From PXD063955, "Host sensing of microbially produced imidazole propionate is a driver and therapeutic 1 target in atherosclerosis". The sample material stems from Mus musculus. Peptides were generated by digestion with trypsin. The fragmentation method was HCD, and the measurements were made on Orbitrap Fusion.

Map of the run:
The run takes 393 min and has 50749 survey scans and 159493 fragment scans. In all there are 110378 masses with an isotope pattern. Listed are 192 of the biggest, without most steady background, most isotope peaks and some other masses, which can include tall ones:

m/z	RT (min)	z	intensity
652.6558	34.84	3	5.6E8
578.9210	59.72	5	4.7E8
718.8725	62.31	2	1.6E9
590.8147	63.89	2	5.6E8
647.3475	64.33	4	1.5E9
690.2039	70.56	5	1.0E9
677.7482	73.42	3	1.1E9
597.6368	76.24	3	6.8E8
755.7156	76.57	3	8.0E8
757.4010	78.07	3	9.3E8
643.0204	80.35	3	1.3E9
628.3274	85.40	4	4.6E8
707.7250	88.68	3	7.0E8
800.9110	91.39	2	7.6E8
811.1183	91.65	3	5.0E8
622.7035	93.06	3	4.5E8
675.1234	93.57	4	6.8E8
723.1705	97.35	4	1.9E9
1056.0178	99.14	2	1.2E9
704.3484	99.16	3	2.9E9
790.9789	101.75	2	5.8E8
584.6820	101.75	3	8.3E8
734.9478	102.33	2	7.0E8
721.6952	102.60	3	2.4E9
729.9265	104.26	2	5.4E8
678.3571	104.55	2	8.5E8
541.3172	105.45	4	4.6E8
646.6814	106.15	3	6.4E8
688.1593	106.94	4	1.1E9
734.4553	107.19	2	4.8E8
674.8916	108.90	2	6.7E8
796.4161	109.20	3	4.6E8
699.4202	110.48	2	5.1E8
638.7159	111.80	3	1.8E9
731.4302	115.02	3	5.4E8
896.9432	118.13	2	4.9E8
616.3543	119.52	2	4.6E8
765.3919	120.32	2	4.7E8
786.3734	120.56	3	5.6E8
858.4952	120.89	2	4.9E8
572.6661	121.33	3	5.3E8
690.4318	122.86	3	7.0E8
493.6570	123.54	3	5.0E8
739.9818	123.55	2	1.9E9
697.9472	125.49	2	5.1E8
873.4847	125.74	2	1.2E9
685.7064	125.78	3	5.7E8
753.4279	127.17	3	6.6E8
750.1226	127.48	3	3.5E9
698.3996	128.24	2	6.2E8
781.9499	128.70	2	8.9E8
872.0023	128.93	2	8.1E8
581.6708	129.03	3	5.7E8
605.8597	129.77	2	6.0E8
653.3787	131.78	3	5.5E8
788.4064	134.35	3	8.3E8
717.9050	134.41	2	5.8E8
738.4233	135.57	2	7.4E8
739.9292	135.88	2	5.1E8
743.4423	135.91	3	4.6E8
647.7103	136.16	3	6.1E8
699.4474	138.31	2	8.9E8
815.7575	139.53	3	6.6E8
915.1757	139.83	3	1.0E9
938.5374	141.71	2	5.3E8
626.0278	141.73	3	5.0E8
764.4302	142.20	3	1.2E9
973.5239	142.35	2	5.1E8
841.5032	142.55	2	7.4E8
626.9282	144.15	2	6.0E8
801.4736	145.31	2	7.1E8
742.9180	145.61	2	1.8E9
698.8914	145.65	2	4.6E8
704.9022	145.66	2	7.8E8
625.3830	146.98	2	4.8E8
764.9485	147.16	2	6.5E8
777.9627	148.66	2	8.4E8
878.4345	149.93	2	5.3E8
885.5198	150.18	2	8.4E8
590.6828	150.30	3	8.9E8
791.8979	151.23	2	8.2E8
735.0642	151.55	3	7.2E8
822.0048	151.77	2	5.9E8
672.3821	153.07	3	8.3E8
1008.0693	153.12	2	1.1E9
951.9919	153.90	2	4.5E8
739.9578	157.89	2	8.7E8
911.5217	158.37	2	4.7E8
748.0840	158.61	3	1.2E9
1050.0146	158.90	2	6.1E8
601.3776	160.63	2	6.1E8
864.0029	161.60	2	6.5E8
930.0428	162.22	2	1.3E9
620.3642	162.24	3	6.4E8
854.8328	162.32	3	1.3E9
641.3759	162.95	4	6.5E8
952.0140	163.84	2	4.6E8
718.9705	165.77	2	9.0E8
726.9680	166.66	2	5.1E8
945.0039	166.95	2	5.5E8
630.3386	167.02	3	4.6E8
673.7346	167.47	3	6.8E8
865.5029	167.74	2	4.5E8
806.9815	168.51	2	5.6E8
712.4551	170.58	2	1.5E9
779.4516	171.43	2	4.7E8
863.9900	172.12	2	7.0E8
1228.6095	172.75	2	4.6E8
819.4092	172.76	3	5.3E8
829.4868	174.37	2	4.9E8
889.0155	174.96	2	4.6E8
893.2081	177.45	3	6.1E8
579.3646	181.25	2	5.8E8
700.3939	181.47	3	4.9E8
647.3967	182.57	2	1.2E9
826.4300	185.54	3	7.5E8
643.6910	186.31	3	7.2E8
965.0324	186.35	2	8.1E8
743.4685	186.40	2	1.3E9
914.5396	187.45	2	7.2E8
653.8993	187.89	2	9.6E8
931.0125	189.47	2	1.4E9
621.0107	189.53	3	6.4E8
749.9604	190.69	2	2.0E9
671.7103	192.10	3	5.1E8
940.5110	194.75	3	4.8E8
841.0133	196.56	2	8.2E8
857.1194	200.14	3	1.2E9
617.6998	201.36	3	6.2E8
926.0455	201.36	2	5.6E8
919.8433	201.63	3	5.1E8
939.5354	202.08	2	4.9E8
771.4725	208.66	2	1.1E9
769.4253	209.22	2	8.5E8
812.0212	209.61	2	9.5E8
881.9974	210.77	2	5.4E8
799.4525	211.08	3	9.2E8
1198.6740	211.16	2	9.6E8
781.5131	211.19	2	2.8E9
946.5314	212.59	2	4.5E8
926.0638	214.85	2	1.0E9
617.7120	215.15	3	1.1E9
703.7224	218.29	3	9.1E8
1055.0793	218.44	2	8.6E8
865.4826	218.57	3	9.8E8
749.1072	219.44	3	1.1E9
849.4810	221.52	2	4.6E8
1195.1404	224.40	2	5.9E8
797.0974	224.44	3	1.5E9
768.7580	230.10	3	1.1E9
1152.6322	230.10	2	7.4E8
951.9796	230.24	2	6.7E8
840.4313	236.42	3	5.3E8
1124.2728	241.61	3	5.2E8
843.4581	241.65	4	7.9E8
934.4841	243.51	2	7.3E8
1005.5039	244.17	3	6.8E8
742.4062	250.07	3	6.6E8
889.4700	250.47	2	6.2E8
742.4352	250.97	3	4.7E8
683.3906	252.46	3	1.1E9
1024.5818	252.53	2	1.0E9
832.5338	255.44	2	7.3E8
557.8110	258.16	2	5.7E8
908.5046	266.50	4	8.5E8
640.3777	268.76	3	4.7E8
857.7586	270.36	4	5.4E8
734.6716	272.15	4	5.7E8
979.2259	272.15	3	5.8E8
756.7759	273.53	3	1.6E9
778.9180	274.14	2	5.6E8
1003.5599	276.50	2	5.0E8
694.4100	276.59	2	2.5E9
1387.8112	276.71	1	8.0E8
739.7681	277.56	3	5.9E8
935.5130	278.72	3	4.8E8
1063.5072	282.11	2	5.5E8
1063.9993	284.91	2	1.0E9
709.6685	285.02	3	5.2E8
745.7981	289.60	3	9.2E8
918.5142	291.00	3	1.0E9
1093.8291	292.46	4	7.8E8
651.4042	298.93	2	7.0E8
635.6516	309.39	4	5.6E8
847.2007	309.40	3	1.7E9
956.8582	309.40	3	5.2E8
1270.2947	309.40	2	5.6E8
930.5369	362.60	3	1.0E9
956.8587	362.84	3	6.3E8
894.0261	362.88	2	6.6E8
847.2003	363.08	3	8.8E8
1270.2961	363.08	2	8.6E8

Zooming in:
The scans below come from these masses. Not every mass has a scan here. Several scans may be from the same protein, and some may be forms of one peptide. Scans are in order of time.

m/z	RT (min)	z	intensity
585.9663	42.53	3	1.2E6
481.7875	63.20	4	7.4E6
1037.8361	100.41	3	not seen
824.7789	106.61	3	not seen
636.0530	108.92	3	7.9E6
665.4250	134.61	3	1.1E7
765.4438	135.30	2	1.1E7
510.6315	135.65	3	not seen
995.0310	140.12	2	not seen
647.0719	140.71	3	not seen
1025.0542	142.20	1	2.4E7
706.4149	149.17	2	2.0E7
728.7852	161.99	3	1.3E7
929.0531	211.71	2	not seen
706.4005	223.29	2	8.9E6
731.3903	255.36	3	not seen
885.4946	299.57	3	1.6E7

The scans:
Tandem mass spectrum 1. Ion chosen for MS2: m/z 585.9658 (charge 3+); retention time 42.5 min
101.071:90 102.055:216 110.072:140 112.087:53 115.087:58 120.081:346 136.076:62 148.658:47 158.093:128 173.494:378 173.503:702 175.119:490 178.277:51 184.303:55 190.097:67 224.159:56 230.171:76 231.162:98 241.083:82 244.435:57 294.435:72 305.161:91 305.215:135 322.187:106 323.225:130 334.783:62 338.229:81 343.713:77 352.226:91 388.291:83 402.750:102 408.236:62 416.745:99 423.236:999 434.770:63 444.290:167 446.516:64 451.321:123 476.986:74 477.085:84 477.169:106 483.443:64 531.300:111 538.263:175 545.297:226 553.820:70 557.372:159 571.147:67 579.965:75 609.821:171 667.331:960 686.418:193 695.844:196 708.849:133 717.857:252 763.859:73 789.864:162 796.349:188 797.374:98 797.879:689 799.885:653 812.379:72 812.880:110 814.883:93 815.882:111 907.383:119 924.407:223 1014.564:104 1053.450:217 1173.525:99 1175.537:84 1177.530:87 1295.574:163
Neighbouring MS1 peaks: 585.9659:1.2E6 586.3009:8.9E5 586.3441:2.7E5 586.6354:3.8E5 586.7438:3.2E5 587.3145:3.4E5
First choice: (tmtpro)-RLEEQEEDTFR
Confidence in the match: 0.99
Source protein: ATPase family AAA domain-containing protein 2 (Atad2, Q8CDM1)
Explained peaks:
* 423.236 = y3
* 667.331 = b8 2+
* 175.119 = y1
* 120.081 = imm(F)
* 717.857 = b9 2+
* 545.297 = b6 2+
* 924.407 = y7
* 1053.450 = y8
* 102.055 = imm(E)
* 686.418 = b3-NH3
* 796.349 = y6
* 538.263 = y4
* 609.821 = b7 2+
* 1295.574 = y10
* 557.372 = b2-NH3
* 305.215 = tag ion
* 708.849 = b9-H2O 2+
* 158.093 = y1-NH3
* 907.383 = y7-NH3
* 322.187 = y2
* 416.745 = b4 2+
* 231.162 = b1 2+
* 305.161 = y2-NH3
* 352.226 = b3 2+
* 101.071 = imm(Q)
* 343.713 = b3-NH3 2+
* 579.965 = precursor-H2O 3+
* 408.236 = b4-NH3 2+
* 112.087 = imm(R-NH3)

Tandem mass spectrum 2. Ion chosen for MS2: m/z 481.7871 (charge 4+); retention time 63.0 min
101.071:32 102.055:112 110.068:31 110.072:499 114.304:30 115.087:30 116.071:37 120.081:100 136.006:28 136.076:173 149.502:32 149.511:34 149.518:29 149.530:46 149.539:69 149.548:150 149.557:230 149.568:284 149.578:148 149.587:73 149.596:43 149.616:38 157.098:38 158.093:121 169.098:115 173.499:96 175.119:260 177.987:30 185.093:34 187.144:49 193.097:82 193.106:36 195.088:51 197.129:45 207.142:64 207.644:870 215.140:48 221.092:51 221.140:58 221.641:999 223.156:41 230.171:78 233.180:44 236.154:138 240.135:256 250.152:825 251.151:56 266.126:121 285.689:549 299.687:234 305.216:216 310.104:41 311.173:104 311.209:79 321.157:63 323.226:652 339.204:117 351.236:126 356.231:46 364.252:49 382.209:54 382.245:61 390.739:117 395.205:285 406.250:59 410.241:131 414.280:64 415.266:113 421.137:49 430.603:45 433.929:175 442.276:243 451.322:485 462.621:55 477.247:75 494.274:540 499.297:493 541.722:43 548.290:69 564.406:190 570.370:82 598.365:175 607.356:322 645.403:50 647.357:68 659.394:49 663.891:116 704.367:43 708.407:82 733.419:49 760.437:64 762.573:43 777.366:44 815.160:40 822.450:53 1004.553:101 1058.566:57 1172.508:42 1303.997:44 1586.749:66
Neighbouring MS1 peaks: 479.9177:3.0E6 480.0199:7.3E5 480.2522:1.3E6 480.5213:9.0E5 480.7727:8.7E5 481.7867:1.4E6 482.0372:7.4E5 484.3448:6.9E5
First choice: no confident match

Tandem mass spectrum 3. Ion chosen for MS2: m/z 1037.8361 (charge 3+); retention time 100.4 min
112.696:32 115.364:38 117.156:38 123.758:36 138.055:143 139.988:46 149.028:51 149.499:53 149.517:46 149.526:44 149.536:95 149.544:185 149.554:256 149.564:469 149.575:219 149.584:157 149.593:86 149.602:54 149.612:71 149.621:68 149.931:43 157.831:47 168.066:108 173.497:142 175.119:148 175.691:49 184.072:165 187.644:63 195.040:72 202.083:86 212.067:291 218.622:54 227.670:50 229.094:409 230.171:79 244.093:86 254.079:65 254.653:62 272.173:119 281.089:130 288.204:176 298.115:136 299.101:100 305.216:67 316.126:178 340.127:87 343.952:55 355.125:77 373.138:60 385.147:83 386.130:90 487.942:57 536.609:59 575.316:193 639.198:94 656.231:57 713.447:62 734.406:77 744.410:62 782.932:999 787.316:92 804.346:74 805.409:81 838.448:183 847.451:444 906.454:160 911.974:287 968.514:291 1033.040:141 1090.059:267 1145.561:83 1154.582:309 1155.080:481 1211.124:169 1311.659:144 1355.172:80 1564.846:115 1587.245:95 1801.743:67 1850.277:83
First choice: NNSSSSNIENELEEPK(tmtpro)ETTEGTELR
Confidence in the match: 0.99
Source protein: ATPase family AAA domain-containing protein 2 (Atad2, Q8CDM1)
Explained peaks:
* 782.932 = y11 2+
* 1155.080 = y17 2+ M+1
* 847.451 = y12 2+
* 229.094 = b2
* 1154.582 = y17 2+
* 212.067 = b2-NH3
* 968.514 = y14 2+
* 911.974 = y13 2+
* 1090.059 = y16 2+
* 575.316 = y5
* 838.448 = y12-H2O 2+
* 316.126 = b3
* 288.204 = y2
* 1211.124 = y18 2+
* 184.072 = int. NS-H2O
* 906.454 = y8
* 175.119 = y1
* 1311.659 = y20 2+
* 1033.040 = y15 2+
* 298.115 = b3-H2O
* 1564.846 = y11
* 299.101 = b3-NH3
* 787.316 = b8-NH3
* 386.130 = b4-NH3
* 202.083 = int. NS
* 244.093 = int. EN
* 385.147 = b4-H2O
* 805.409 = y7
* 1355.172 = y21 2+
* 734.406 = y10 2+
* 355.125 = int. ENE-H2O
* 804.346 = b8
* 305.216 = tag ion
* 373.138 = int. ENE

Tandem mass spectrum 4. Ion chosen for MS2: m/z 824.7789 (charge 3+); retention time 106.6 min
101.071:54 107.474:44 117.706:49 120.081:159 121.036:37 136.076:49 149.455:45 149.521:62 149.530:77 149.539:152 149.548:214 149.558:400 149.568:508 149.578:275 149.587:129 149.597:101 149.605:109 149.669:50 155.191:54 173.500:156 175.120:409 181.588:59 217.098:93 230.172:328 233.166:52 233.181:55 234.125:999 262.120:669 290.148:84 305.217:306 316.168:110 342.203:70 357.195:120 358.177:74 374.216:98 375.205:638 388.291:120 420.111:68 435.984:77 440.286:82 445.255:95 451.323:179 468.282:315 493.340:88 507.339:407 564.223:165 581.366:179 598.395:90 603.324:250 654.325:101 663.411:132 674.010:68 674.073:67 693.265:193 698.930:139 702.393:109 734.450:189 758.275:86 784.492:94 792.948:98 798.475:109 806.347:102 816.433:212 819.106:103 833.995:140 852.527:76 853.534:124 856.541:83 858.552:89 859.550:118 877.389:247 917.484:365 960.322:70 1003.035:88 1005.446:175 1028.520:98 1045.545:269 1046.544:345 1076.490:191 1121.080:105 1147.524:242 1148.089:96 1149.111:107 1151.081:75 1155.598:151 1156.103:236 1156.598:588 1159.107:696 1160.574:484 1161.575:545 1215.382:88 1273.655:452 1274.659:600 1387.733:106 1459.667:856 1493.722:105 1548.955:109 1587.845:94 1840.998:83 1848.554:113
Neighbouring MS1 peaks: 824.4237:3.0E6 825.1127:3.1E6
First choice: (tmtpro)-YLK(tmtpro)PSQAAQAIENC(cam)DR
Confidence in the match: 0.99
Source protein: RNA-binding protein 45 (Rbm45, Q8BHN5)
Explained peaks:
* 1459.667 = y13
* 175.120 = y1
* 507.339 = b3 2+
* 468.282 = b1
* 305.217 = tag ion
* 877.389 = y7
* 1147.524 = y10
* 693.265 = y5
* 1076.490 = y9
* 734.450 = b8 2+
* 581.366 = b2
* 1005.446 = y8
* 564.223 = y4
* 833.995 = b10 2+
* 698.930 = b7 2+
* 663.411 = b6 2+
* 798.475 = b9 2+
* 819.106 = precursor-NH3 3+
* 806.347 = y6
* 1003.035 = y15 2+
* 290.148 = y2
* 440.286 = a1
* 358.177 = int. SQAA
* 101.071 = imm(Q)
* 136.076 = imm(Y)

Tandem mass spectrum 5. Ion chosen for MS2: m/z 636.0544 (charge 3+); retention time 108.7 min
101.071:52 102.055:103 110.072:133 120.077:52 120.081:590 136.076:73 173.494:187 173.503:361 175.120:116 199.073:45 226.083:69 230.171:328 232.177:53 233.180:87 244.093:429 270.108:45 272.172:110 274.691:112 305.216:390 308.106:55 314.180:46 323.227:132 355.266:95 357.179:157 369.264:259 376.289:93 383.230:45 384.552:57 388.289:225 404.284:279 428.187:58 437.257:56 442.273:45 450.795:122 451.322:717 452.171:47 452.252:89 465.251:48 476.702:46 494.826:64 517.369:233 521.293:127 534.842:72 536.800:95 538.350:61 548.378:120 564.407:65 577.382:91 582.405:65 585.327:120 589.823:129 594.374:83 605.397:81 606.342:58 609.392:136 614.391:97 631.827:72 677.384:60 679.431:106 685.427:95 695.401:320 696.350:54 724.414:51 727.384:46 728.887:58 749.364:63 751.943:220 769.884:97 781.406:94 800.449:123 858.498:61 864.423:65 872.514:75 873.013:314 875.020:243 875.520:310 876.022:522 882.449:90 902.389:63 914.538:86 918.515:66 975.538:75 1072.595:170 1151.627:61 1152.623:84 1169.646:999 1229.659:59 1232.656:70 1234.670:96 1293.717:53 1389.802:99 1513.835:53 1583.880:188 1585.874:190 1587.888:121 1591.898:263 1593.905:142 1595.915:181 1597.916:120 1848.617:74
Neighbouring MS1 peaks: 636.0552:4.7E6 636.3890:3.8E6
First choice: (tmtpro)-K(tmtpro)PPGAQLGFNIR
Confidence in the match: 0.99
Source protein: PDZ domain-containing protein 11 (Pdzd11, Q9CZG9)
Explained peaks:
* 1169.646 = y11
* 120.081 = imm(F)
* 305.216 = tag ion
* 369.264 = b1 2+
* 1072.595 = y10
* 585.327 = y11 2+
* 175.120 = y1
* 679.431 = b8 2+
* 536.800 = y10 2+
* 1152.623 = y11-NH3
* 594.374 = b6 2+
* 975.538 = y9
* 918.515 = y8
* 494.826 = b4 2+
* 606.342 = y5
* 101.071 = imm(Q)

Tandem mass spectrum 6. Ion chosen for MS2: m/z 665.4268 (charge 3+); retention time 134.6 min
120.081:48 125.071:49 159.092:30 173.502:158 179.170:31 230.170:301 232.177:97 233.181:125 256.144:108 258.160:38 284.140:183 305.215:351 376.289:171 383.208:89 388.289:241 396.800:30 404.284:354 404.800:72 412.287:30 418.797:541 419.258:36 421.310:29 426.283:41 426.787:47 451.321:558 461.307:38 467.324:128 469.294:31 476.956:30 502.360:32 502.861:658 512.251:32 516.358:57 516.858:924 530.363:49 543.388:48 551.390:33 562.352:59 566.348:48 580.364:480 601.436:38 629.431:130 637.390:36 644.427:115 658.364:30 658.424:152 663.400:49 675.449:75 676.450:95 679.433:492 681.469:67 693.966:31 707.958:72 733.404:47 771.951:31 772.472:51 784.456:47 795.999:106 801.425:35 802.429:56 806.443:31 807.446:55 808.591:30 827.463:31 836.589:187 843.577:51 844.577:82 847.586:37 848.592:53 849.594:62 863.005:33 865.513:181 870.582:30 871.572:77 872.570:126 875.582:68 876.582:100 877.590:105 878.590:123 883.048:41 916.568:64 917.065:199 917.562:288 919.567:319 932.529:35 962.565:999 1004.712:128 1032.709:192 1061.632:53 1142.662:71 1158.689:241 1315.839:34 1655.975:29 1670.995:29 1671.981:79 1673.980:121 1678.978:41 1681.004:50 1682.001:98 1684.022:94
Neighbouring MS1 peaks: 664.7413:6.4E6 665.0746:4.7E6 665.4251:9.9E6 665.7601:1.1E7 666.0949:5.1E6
First choice: (tmtpro)-VK(tmtpro)PVPWVEK(tmtpro)
Confidence in the match: 0.99
Source protein: Replication factor C subunit 4 (Rfc4, Q99J62)
Explained peaks:
* 962.565 = y5
* 516.858 = b4 2+
* 451.321 = y1
* 418.797 = b2 2+
* 679.433 = y3
* 580.364 = y2
* 404.284 = b1
* 305.215 = tag ion
* 1158.689 = y7
* 1032.709 = b4
* 836.589 = b2
* 284.140 = int. PW
* 865.513 = y4
* 376.289 = a1
* 658.424 = b6 2+
* 629.431 = int. K(tmtpro)PV
* 1004.712 = a4
* 467.324 = b3 2+
* 256.144 = int. PW-CO
* 795.999 = y8 2+
* 383.208 = int. VPW
* 707.958 = b7 2+
* 562.352 = y2-H2O
* 1061.632 = y6
* 530.363 = int. K(tmtpro)P
* 1315.839 = b6
* 512.251 = int. PWVE
* 159.092 = imm(W)
* 808.591 = a2

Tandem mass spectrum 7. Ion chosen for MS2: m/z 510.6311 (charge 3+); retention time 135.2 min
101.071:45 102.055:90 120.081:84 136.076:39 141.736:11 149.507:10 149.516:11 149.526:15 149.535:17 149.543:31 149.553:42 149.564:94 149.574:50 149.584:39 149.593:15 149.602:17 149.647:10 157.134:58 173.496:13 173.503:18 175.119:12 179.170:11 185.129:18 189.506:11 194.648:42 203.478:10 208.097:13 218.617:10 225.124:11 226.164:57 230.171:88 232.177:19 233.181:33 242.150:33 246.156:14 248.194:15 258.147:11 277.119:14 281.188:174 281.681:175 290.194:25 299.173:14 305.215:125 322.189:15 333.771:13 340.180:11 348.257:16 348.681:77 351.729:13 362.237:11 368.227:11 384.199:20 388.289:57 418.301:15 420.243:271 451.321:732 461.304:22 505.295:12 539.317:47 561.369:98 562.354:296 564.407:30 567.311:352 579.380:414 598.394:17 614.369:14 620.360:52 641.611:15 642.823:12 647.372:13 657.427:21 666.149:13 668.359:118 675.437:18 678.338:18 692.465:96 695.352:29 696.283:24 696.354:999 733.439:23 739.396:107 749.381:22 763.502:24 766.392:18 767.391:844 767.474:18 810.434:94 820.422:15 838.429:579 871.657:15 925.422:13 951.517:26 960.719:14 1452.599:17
First choice: (tmtpro)-DFEAALQK(tmtpro)
Confidence in the match: 0.99
Source protein: ATPase family AAA domain-containing protein 2 (Atad2, Q8CDM1)
Explained peaks:
* 696.354 = b3
* 767.391 = b4
* 451.321 = y1
* 838.429 = b5
* 579.380 = y2
* 567.311 = b2
* 562.354 = y2-NH3
* 420.243 = b1
* 281.681 = y2-NH3 2+
* 305.215 = tag ion
* 668.359 = a3
* 739.396 = a4
* 561.369 = y2-H2O
* 692.465 = y3
* 810.434 = a5
* 102.055 = imm(E)
* 120.081 = imm(F)
* 157.134 = int. AL-CO
* 226.164 = y1 2+
* 539.317 = a2
* 101.071 = imm(Q)
* 242.150 = int. LQ
* 951.517 = b6
* 290.194 = y2 2+
* 763.502 = y4
* 749.381 = b4-H2O
* 678.338 = b3-H2O
* 185.129 = int. AL
* 675.437 = y3-NH3
* 820.422 = b5-H2O
* 277.119 = int. FE

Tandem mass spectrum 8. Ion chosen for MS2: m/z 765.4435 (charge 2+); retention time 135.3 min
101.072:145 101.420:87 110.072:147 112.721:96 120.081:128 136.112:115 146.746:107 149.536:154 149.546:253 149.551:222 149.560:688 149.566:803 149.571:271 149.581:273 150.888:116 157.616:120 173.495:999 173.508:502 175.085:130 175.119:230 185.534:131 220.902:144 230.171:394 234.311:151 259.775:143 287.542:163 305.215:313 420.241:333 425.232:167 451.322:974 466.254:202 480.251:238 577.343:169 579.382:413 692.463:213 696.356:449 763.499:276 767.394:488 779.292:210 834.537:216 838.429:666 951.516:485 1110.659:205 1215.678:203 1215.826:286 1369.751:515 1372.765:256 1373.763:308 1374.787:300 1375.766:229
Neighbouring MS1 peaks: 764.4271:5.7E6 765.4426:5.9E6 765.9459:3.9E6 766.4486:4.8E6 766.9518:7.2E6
The same neutral mass as scan 7, in a different charge state and at about the same time. The peaks in common include that scan's b3, b4, b5, b6, y1, y2, y3 and y4.
First choice: (tmtpro)-DFEAALQK(tmtpro)
Confidence in the match: 0.99
Source protein: ATPase family AAA domain-containing protein 2 (Atad2, Q8CDM1)
Explained peaks:
* 451.322 = y1
* 838.429 = b5
* 767.394 = b4
* 951.516 = b6
* 696.356 = b3
* 579.382 = y2
* 420.241 = b1
* 305.215 = tag ion
* 763.499 = y4
* 834.537 = y5
* 692.463 = y3
* 1110.659 = y7
* 101.072 = imm(Q)
* 120.081 = imm(F)

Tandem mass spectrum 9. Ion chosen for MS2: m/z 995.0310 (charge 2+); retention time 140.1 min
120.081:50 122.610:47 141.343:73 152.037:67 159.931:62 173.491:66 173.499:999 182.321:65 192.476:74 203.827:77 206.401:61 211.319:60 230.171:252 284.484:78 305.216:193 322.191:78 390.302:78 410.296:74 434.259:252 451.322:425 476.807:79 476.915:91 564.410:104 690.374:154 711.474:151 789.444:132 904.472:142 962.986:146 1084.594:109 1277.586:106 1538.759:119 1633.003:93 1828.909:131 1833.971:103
First choice: unassigned
Several fragments fit a peptide of similar m/z: (tmtpro)-EGAGAVDEEDFIK(tmtpro), charge 2, m/z 994.53; its peaks: y1 451.322, b5 690.374, y3 711.474, b6 789.444, b7 904.472, b10 1277.586

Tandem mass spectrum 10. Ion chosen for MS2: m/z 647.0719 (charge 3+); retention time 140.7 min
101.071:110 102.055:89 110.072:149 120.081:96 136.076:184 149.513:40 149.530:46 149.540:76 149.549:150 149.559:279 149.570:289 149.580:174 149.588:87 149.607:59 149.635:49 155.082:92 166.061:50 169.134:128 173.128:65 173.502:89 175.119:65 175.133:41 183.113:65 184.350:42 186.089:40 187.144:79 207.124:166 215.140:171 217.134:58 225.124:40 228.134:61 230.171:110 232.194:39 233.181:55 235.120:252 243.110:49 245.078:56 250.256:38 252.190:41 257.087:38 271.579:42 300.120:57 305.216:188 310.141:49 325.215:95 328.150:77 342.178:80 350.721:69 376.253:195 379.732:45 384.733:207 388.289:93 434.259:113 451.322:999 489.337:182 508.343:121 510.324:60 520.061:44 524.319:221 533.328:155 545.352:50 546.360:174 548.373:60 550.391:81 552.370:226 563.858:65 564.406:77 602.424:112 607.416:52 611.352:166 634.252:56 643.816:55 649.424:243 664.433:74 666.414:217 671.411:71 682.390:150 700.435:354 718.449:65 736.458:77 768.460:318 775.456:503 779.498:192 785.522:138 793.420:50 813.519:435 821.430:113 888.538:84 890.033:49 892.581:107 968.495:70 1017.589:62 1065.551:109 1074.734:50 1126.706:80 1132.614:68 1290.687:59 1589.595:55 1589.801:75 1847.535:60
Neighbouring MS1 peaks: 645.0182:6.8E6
First choice: (tmtpro)-ALGPGIPHIINTK(tmtpro)
Confidence in the match: 0.99
Source protein: DNA-directed RNA polymerase I subunit RPA49 (Polr1e, Q8K202)
Explained peaks:
* 451.322 = y1
* 813.519 = b6
* 700.435 = b5
* 552.370 = y2
* 524.319 = b8 2+
* 666.414 = y3
* 376.253 = b1
* 779.498 = y4
* 305.216 = tag ion
* 489.337 = b2
* 546.360 = b3
* 110.072 = imm(H)
* 785.522 = a6
* 892.581 = y5
* 1126.706 = y7

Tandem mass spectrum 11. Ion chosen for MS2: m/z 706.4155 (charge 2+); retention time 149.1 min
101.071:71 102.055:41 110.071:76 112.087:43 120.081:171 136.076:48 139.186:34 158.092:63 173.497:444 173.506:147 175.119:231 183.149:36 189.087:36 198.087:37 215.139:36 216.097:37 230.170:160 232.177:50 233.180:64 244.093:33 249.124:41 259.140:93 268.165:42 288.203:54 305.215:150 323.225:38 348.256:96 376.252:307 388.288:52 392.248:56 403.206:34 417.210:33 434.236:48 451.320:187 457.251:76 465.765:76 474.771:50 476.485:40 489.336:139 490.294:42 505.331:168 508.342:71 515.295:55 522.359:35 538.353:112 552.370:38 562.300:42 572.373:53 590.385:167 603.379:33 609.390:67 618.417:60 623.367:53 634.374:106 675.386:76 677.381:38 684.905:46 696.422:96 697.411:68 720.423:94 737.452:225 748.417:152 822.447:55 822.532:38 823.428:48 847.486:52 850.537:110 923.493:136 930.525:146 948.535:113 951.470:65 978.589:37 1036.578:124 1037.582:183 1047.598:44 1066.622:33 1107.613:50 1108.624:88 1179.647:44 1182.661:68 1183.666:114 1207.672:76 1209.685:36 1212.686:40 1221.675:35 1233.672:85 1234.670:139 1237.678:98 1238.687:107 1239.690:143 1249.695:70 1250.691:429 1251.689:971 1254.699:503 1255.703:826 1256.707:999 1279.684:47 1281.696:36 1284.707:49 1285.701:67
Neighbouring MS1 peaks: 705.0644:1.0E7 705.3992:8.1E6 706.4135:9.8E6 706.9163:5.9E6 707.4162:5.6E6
First choice: (tmtpro)-AITFLQSATR
Confidence in the match: 0.99
Source protein: Replication factor C subunit 4 (Rfc4, Q99J62)
Explained peaks:
* 376.252 = b1
* 175.119 = y1
* 737.452 = b4
* 120.081 = imm(F)
* 590.385 = b3
* 305.215 = tag ion
* 489.336 = b2
* 923.493 = y8
* 1036.578 = y9
* 850.537 = b5
* 348.256 = a1
* 259.140 = y2-NH3
* 101.071 = imm(Q)
* 697.411 = precursor-H2O 2+
* 158.092 = y1-NH3
* 822.447 = y7
* 572.373 = b3-H2O
* 434.236 = y4
* 112.087 = imm(R-NH3)
* 562.300 = y5
* 978.589 = b6
* 417.210 = y4-NH3

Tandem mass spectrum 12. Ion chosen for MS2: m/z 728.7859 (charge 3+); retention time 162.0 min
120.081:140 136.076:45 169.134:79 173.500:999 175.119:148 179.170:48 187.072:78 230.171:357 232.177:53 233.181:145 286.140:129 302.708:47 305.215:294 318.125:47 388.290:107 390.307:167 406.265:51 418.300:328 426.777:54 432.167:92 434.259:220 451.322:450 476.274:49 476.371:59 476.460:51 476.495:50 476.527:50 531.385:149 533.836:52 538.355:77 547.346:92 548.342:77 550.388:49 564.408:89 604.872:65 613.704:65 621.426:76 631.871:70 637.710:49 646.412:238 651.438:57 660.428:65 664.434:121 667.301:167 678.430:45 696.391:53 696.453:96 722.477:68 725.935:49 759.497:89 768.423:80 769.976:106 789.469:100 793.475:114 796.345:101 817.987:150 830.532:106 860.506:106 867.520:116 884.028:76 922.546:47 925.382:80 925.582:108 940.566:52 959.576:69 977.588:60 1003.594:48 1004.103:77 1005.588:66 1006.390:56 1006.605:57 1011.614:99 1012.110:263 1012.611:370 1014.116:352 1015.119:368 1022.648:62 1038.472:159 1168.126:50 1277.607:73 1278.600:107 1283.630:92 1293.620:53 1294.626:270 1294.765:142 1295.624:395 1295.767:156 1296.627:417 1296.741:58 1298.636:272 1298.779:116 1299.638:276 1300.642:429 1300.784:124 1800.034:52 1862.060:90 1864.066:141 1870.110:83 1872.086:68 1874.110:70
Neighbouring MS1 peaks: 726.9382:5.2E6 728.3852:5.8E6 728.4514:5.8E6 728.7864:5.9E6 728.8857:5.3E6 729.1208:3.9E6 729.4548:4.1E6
First choice: (tmtpro)-LLDIAEK(tmtpro)ENVK(tmtpro)
Confidence in the match: 0.99
Source protein: Replication factor C subunit 4 (Rfc4, Q99J62)
Explained peaks:
* 451.322 = y1
* 418.300 = b1
* 305.215 = tag ion
* 646.412 = b3
* 390.307 = a1
* 817.987 = b9 2+
* 531.385 = b2
* 664.434 = y3
* 867.520 = b10 2+
* 793.475 = y4
* 830.532 = b5
* 769.976 = y8 2+
* 759.497 = b4
* 884.028 = y10 2+
* 959.576 = b6
* 550.388 = y2
Looks chimeric with: (tmtpro)-LLEEAFNC(cam)R, charge 2, m/z 728.38; its peaks: y1 175.119, b3 660.428, y5 667.301, b4 789.469, y6 796.345, b5 860.506, y7 925.382, y8 1038.472

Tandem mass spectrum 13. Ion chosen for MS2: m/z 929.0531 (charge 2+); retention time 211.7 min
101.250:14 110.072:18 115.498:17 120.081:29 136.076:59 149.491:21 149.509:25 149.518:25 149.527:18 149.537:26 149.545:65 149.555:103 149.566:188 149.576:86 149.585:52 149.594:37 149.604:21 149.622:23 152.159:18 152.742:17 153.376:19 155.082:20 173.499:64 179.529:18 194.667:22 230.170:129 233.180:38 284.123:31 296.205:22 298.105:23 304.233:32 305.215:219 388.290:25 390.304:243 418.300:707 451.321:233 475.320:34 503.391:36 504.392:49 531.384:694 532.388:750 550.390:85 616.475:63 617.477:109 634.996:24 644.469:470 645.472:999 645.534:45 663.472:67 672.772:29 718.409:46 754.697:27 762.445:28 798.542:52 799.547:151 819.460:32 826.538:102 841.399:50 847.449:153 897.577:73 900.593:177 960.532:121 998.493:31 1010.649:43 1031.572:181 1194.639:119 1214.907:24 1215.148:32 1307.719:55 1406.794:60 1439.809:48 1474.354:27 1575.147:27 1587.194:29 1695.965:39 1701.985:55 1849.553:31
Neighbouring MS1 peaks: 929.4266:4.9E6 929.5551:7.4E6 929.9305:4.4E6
First choice: (tmtpro)-IGNEEIAYLVK(tmtpro)
Confidence in the match: 0.99
Source protein: Replication factor C subunit 4 (Rfc4, Q99J62)
Explained peaks:
* 418.300 = b1
* 390.304 = a1
* 451.321 = y1
* 305.215 = tag ion
* 1031.572 = b7
* 847.449 = b5
* 960.532 = b6
* 1194.639 = b8
* 826.538 = y4
* 550.390 = y2
* 897.577 = y5
* 663.472 = y3
* 1406.794 = b10
* 136.076 = imm(Y)
* 1307.719 = b9
* 1439.809 = y10
* 718.409 = b4
* 475.320 = b2
* 819.460 = a5

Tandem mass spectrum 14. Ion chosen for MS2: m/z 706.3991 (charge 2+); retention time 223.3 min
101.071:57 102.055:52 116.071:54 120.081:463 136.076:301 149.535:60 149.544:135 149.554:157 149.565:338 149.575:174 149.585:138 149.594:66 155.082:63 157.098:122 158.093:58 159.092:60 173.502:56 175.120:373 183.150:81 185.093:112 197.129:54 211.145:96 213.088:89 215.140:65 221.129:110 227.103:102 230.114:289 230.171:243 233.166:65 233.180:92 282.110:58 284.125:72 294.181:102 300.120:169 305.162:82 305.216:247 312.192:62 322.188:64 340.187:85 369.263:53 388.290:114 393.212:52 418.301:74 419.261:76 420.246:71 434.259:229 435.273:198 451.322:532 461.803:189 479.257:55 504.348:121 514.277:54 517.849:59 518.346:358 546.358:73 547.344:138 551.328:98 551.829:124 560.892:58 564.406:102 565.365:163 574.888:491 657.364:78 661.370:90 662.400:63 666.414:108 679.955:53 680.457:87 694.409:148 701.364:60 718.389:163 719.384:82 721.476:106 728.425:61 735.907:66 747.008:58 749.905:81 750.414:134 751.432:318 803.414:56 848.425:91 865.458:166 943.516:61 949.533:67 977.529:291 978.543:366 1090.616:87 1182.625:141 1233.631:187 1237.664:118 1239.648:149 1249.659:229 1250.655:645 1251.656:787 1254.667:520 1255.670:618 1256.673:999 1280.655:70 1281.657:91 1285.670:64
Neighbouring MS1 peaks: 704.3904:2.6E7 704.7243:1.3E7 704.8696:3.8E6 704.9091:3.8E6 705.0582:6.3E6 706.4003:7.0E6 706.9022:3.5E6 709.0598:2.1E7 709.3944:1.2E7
First choice: (tmtpro)-ELFGPELFR
Confidence in the match: 0.99
Source protein: Replication factor C subunit 4 (Rfc4, Q99J62)
Explained peaks:
* 120.081 = imm(F)
* 175.120 = y1
* 978.543 = y8
* 751.432 = b4
* 977.529 = b6
* 305.216 = tag ion
* 434.259 = b1
* 435.273 = y3
* 865.458 = y7
* 718.389 = y6
* 694.409 = b3
* 547.344 = b2
* 666.414 = a3
* 848.425 = y7-NH3
* 661.370 = y5
* 1090.616 = b7
* 340.187 = int. PEL
* 305.162 = y2-NH3
* 284.125 = int. GPE
* 949.533 = a6
* 322.188 = y2
* 701.364 = y6-NH3
* 158.093 = y1-NH3
* 102.055 = imm(E)

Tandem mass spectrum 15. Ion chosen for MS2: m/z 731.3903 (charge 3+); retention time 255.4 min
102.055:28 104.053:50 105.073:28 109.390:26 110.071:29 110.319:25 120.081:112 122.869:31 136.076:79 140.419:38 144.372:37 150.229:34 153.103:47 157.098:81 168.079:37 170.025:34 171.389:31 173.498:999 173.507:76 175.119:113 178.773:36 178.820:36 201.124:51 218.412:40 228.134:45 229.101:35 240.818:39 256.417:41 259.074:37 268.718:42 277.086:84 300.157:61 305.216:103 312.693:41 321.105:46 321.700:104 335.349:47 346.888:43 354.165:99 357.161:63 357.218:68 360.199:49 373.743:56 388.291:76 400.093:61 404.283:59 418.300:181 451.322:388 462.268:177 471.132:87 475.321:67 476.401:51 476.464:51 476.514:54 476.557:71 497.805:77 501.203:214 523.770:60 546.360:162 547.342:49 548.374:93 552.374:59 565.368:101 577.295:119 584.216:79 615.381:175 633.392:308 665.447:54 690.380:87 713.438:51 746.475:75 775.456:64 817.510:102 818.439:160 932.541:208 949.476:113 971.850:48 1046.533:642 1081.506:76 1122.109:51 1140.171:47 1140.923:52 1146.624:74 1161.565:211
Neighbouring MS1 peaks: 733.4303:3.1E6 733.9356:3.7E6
First choice: (tmtpro)-IGASLADVDPMQLDTSVR
Confidence in the match: 0.99
Source protein: ATPase family AAA domain-containing protein 2 (Atad2, Q8CDM1)
Explained peaks:
* 1046.533 = y9
* 633.392 = b4
* 1161.565 = y10
* 932.541 = b7
* 418.300 = b1
* 462.268 = y4
* 615.381 = b4-H2O
* 546.360 = b3
* 818.439 = y7
* 577.295 = y5
* 949.476 = y8
* 175.119 = y1
* 305.216 = tag ion
* 817.510 = b6
* 690.380 = y6
* 746.475 = b5
* 475.321 = b2
* 357.161 = int. PMQ
* 300.157 = int. LAD
* 523.770 = y9 2+
* 104.053 = imm(M)

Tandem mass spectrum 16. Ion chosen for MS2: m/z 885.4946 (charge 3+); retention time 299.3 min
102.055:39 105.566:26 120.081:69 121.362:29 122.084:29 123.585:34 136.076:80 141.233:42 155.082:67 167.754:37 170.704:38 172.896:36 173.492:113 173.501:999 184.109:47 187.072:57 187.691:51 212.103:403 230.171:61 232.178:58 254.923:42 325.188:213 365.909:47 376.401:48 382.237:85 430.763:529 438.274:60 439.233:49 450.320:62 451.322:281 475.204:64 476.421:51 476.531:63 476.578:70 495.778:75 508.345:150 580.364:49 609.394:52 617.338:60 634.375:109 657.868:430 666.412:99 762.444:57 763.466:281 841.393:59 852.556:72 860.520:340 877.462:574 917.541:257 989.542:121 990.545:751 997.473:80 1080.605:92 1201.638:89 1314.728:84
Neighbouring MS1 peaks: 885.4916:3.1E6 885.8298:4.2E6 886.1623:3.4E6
First choice: (tmtpro)-SLEGADLPNLLFYGPPGTGK(tmtpro)
Confidence in the match: 0.99
Source protein: Replication factor C subunit 4 (Rfc4, Q99J62)
Explained peaks:
* 990.545 = b7
* 877.462 = b6
* 430.763 = y6 2+
* 212.103 = int. PN
* 860.520 = y6
* 451.322 = y1
* 763.466 = y5
* 917.541 = y7
* 325.188 = int. LPN
* 508.345 = y2
* 634.375 = b3
* 666.412 = y4
* 1080.605 = y8
* 1201.638 = b9
* 382.237 = y5 2+
* 1314.728 = b10
* 136.076 = imm(Y)
* 120.081 = imm(F)
* 155.082 = int. GP
* 438.274 = int. LPNL
* 187.072 = int. EG
* 609.394 = y3
* 184.109 = int. PN-CO
* 102.055 = imm(E)

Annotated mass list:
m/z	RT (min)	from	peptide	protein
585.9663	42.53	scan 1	(tmtpro)-RLEEQEEDTFR	Atad2
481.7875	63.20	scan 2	no label	-
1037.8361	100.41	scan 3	NNSSSSNIENELEEPK(tmtpro)ETTEGTELR	Atad2
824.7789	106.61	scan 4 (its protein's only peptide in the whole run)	(tmtpro)-YLK(tmtpro)PSQAAQAIENC(cam)DR	Rbm45 (rests on one peptide)
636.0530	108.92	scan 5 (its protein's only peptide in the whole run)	(tmtpro)-K(tmtpro)PPGAQLGFNIR	Pdzd11 (rests on one peptide)
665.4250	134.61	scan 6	(tmtpro)-VK(tmtpro)PVPWVEK(tmtpro)	Rfc4
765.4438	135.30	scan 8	(tmtpro)-DFEAALQK(tmtpro)	Atad2
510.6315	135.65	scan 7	(tmtpro)-DFEAALQK(tmtpro)	Atad2
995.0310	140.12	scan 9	no label	-
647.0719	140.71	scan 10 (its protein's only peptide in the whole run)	(tmtpro)-ALGPGIPHIINTK(tmtpro)	Polr1e (rests on one peptide)
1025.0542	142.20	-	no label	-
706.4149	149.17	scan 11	(tmtpro)-AITFLQSATR	Rfc4
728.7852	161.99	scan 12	(tmtpro)-LLDIAEK(tmtpro)ENVK(tmtpro)	Rfc4
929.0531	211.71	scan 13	(tmtpro)-IGNEEIAYLVK(tmtpro)	Rfc4
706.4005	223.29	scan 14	(tmtpro)-ELFGPELFR	Rfc4
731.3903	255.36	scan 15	(tmtpro)-IGASLADVDPMQLDTSVR	Atad2
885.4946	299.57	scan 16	(tmtpro)-SLEGADLPNLLFYGPPGTGK(tmtpro)	Rfc4

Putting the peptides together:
- Scans 1, 3, 7, 8 and 15: 4 peptides of ATPase family AAA domain-containing protein 2 (Atad2, Q8CDM1). These scans cover residues 62-79, 333-340, 626-636 and 889-913 of its 1040 residues.
- Scans 6, 11, 12, 13, 14 and 16: 6 peptides of Replication factor C subunit 4 (Rfc4, Q99J62). These scans cover residues 35-43, 65-84, 94-102, 211-232 and 241-250 of its 364 residues.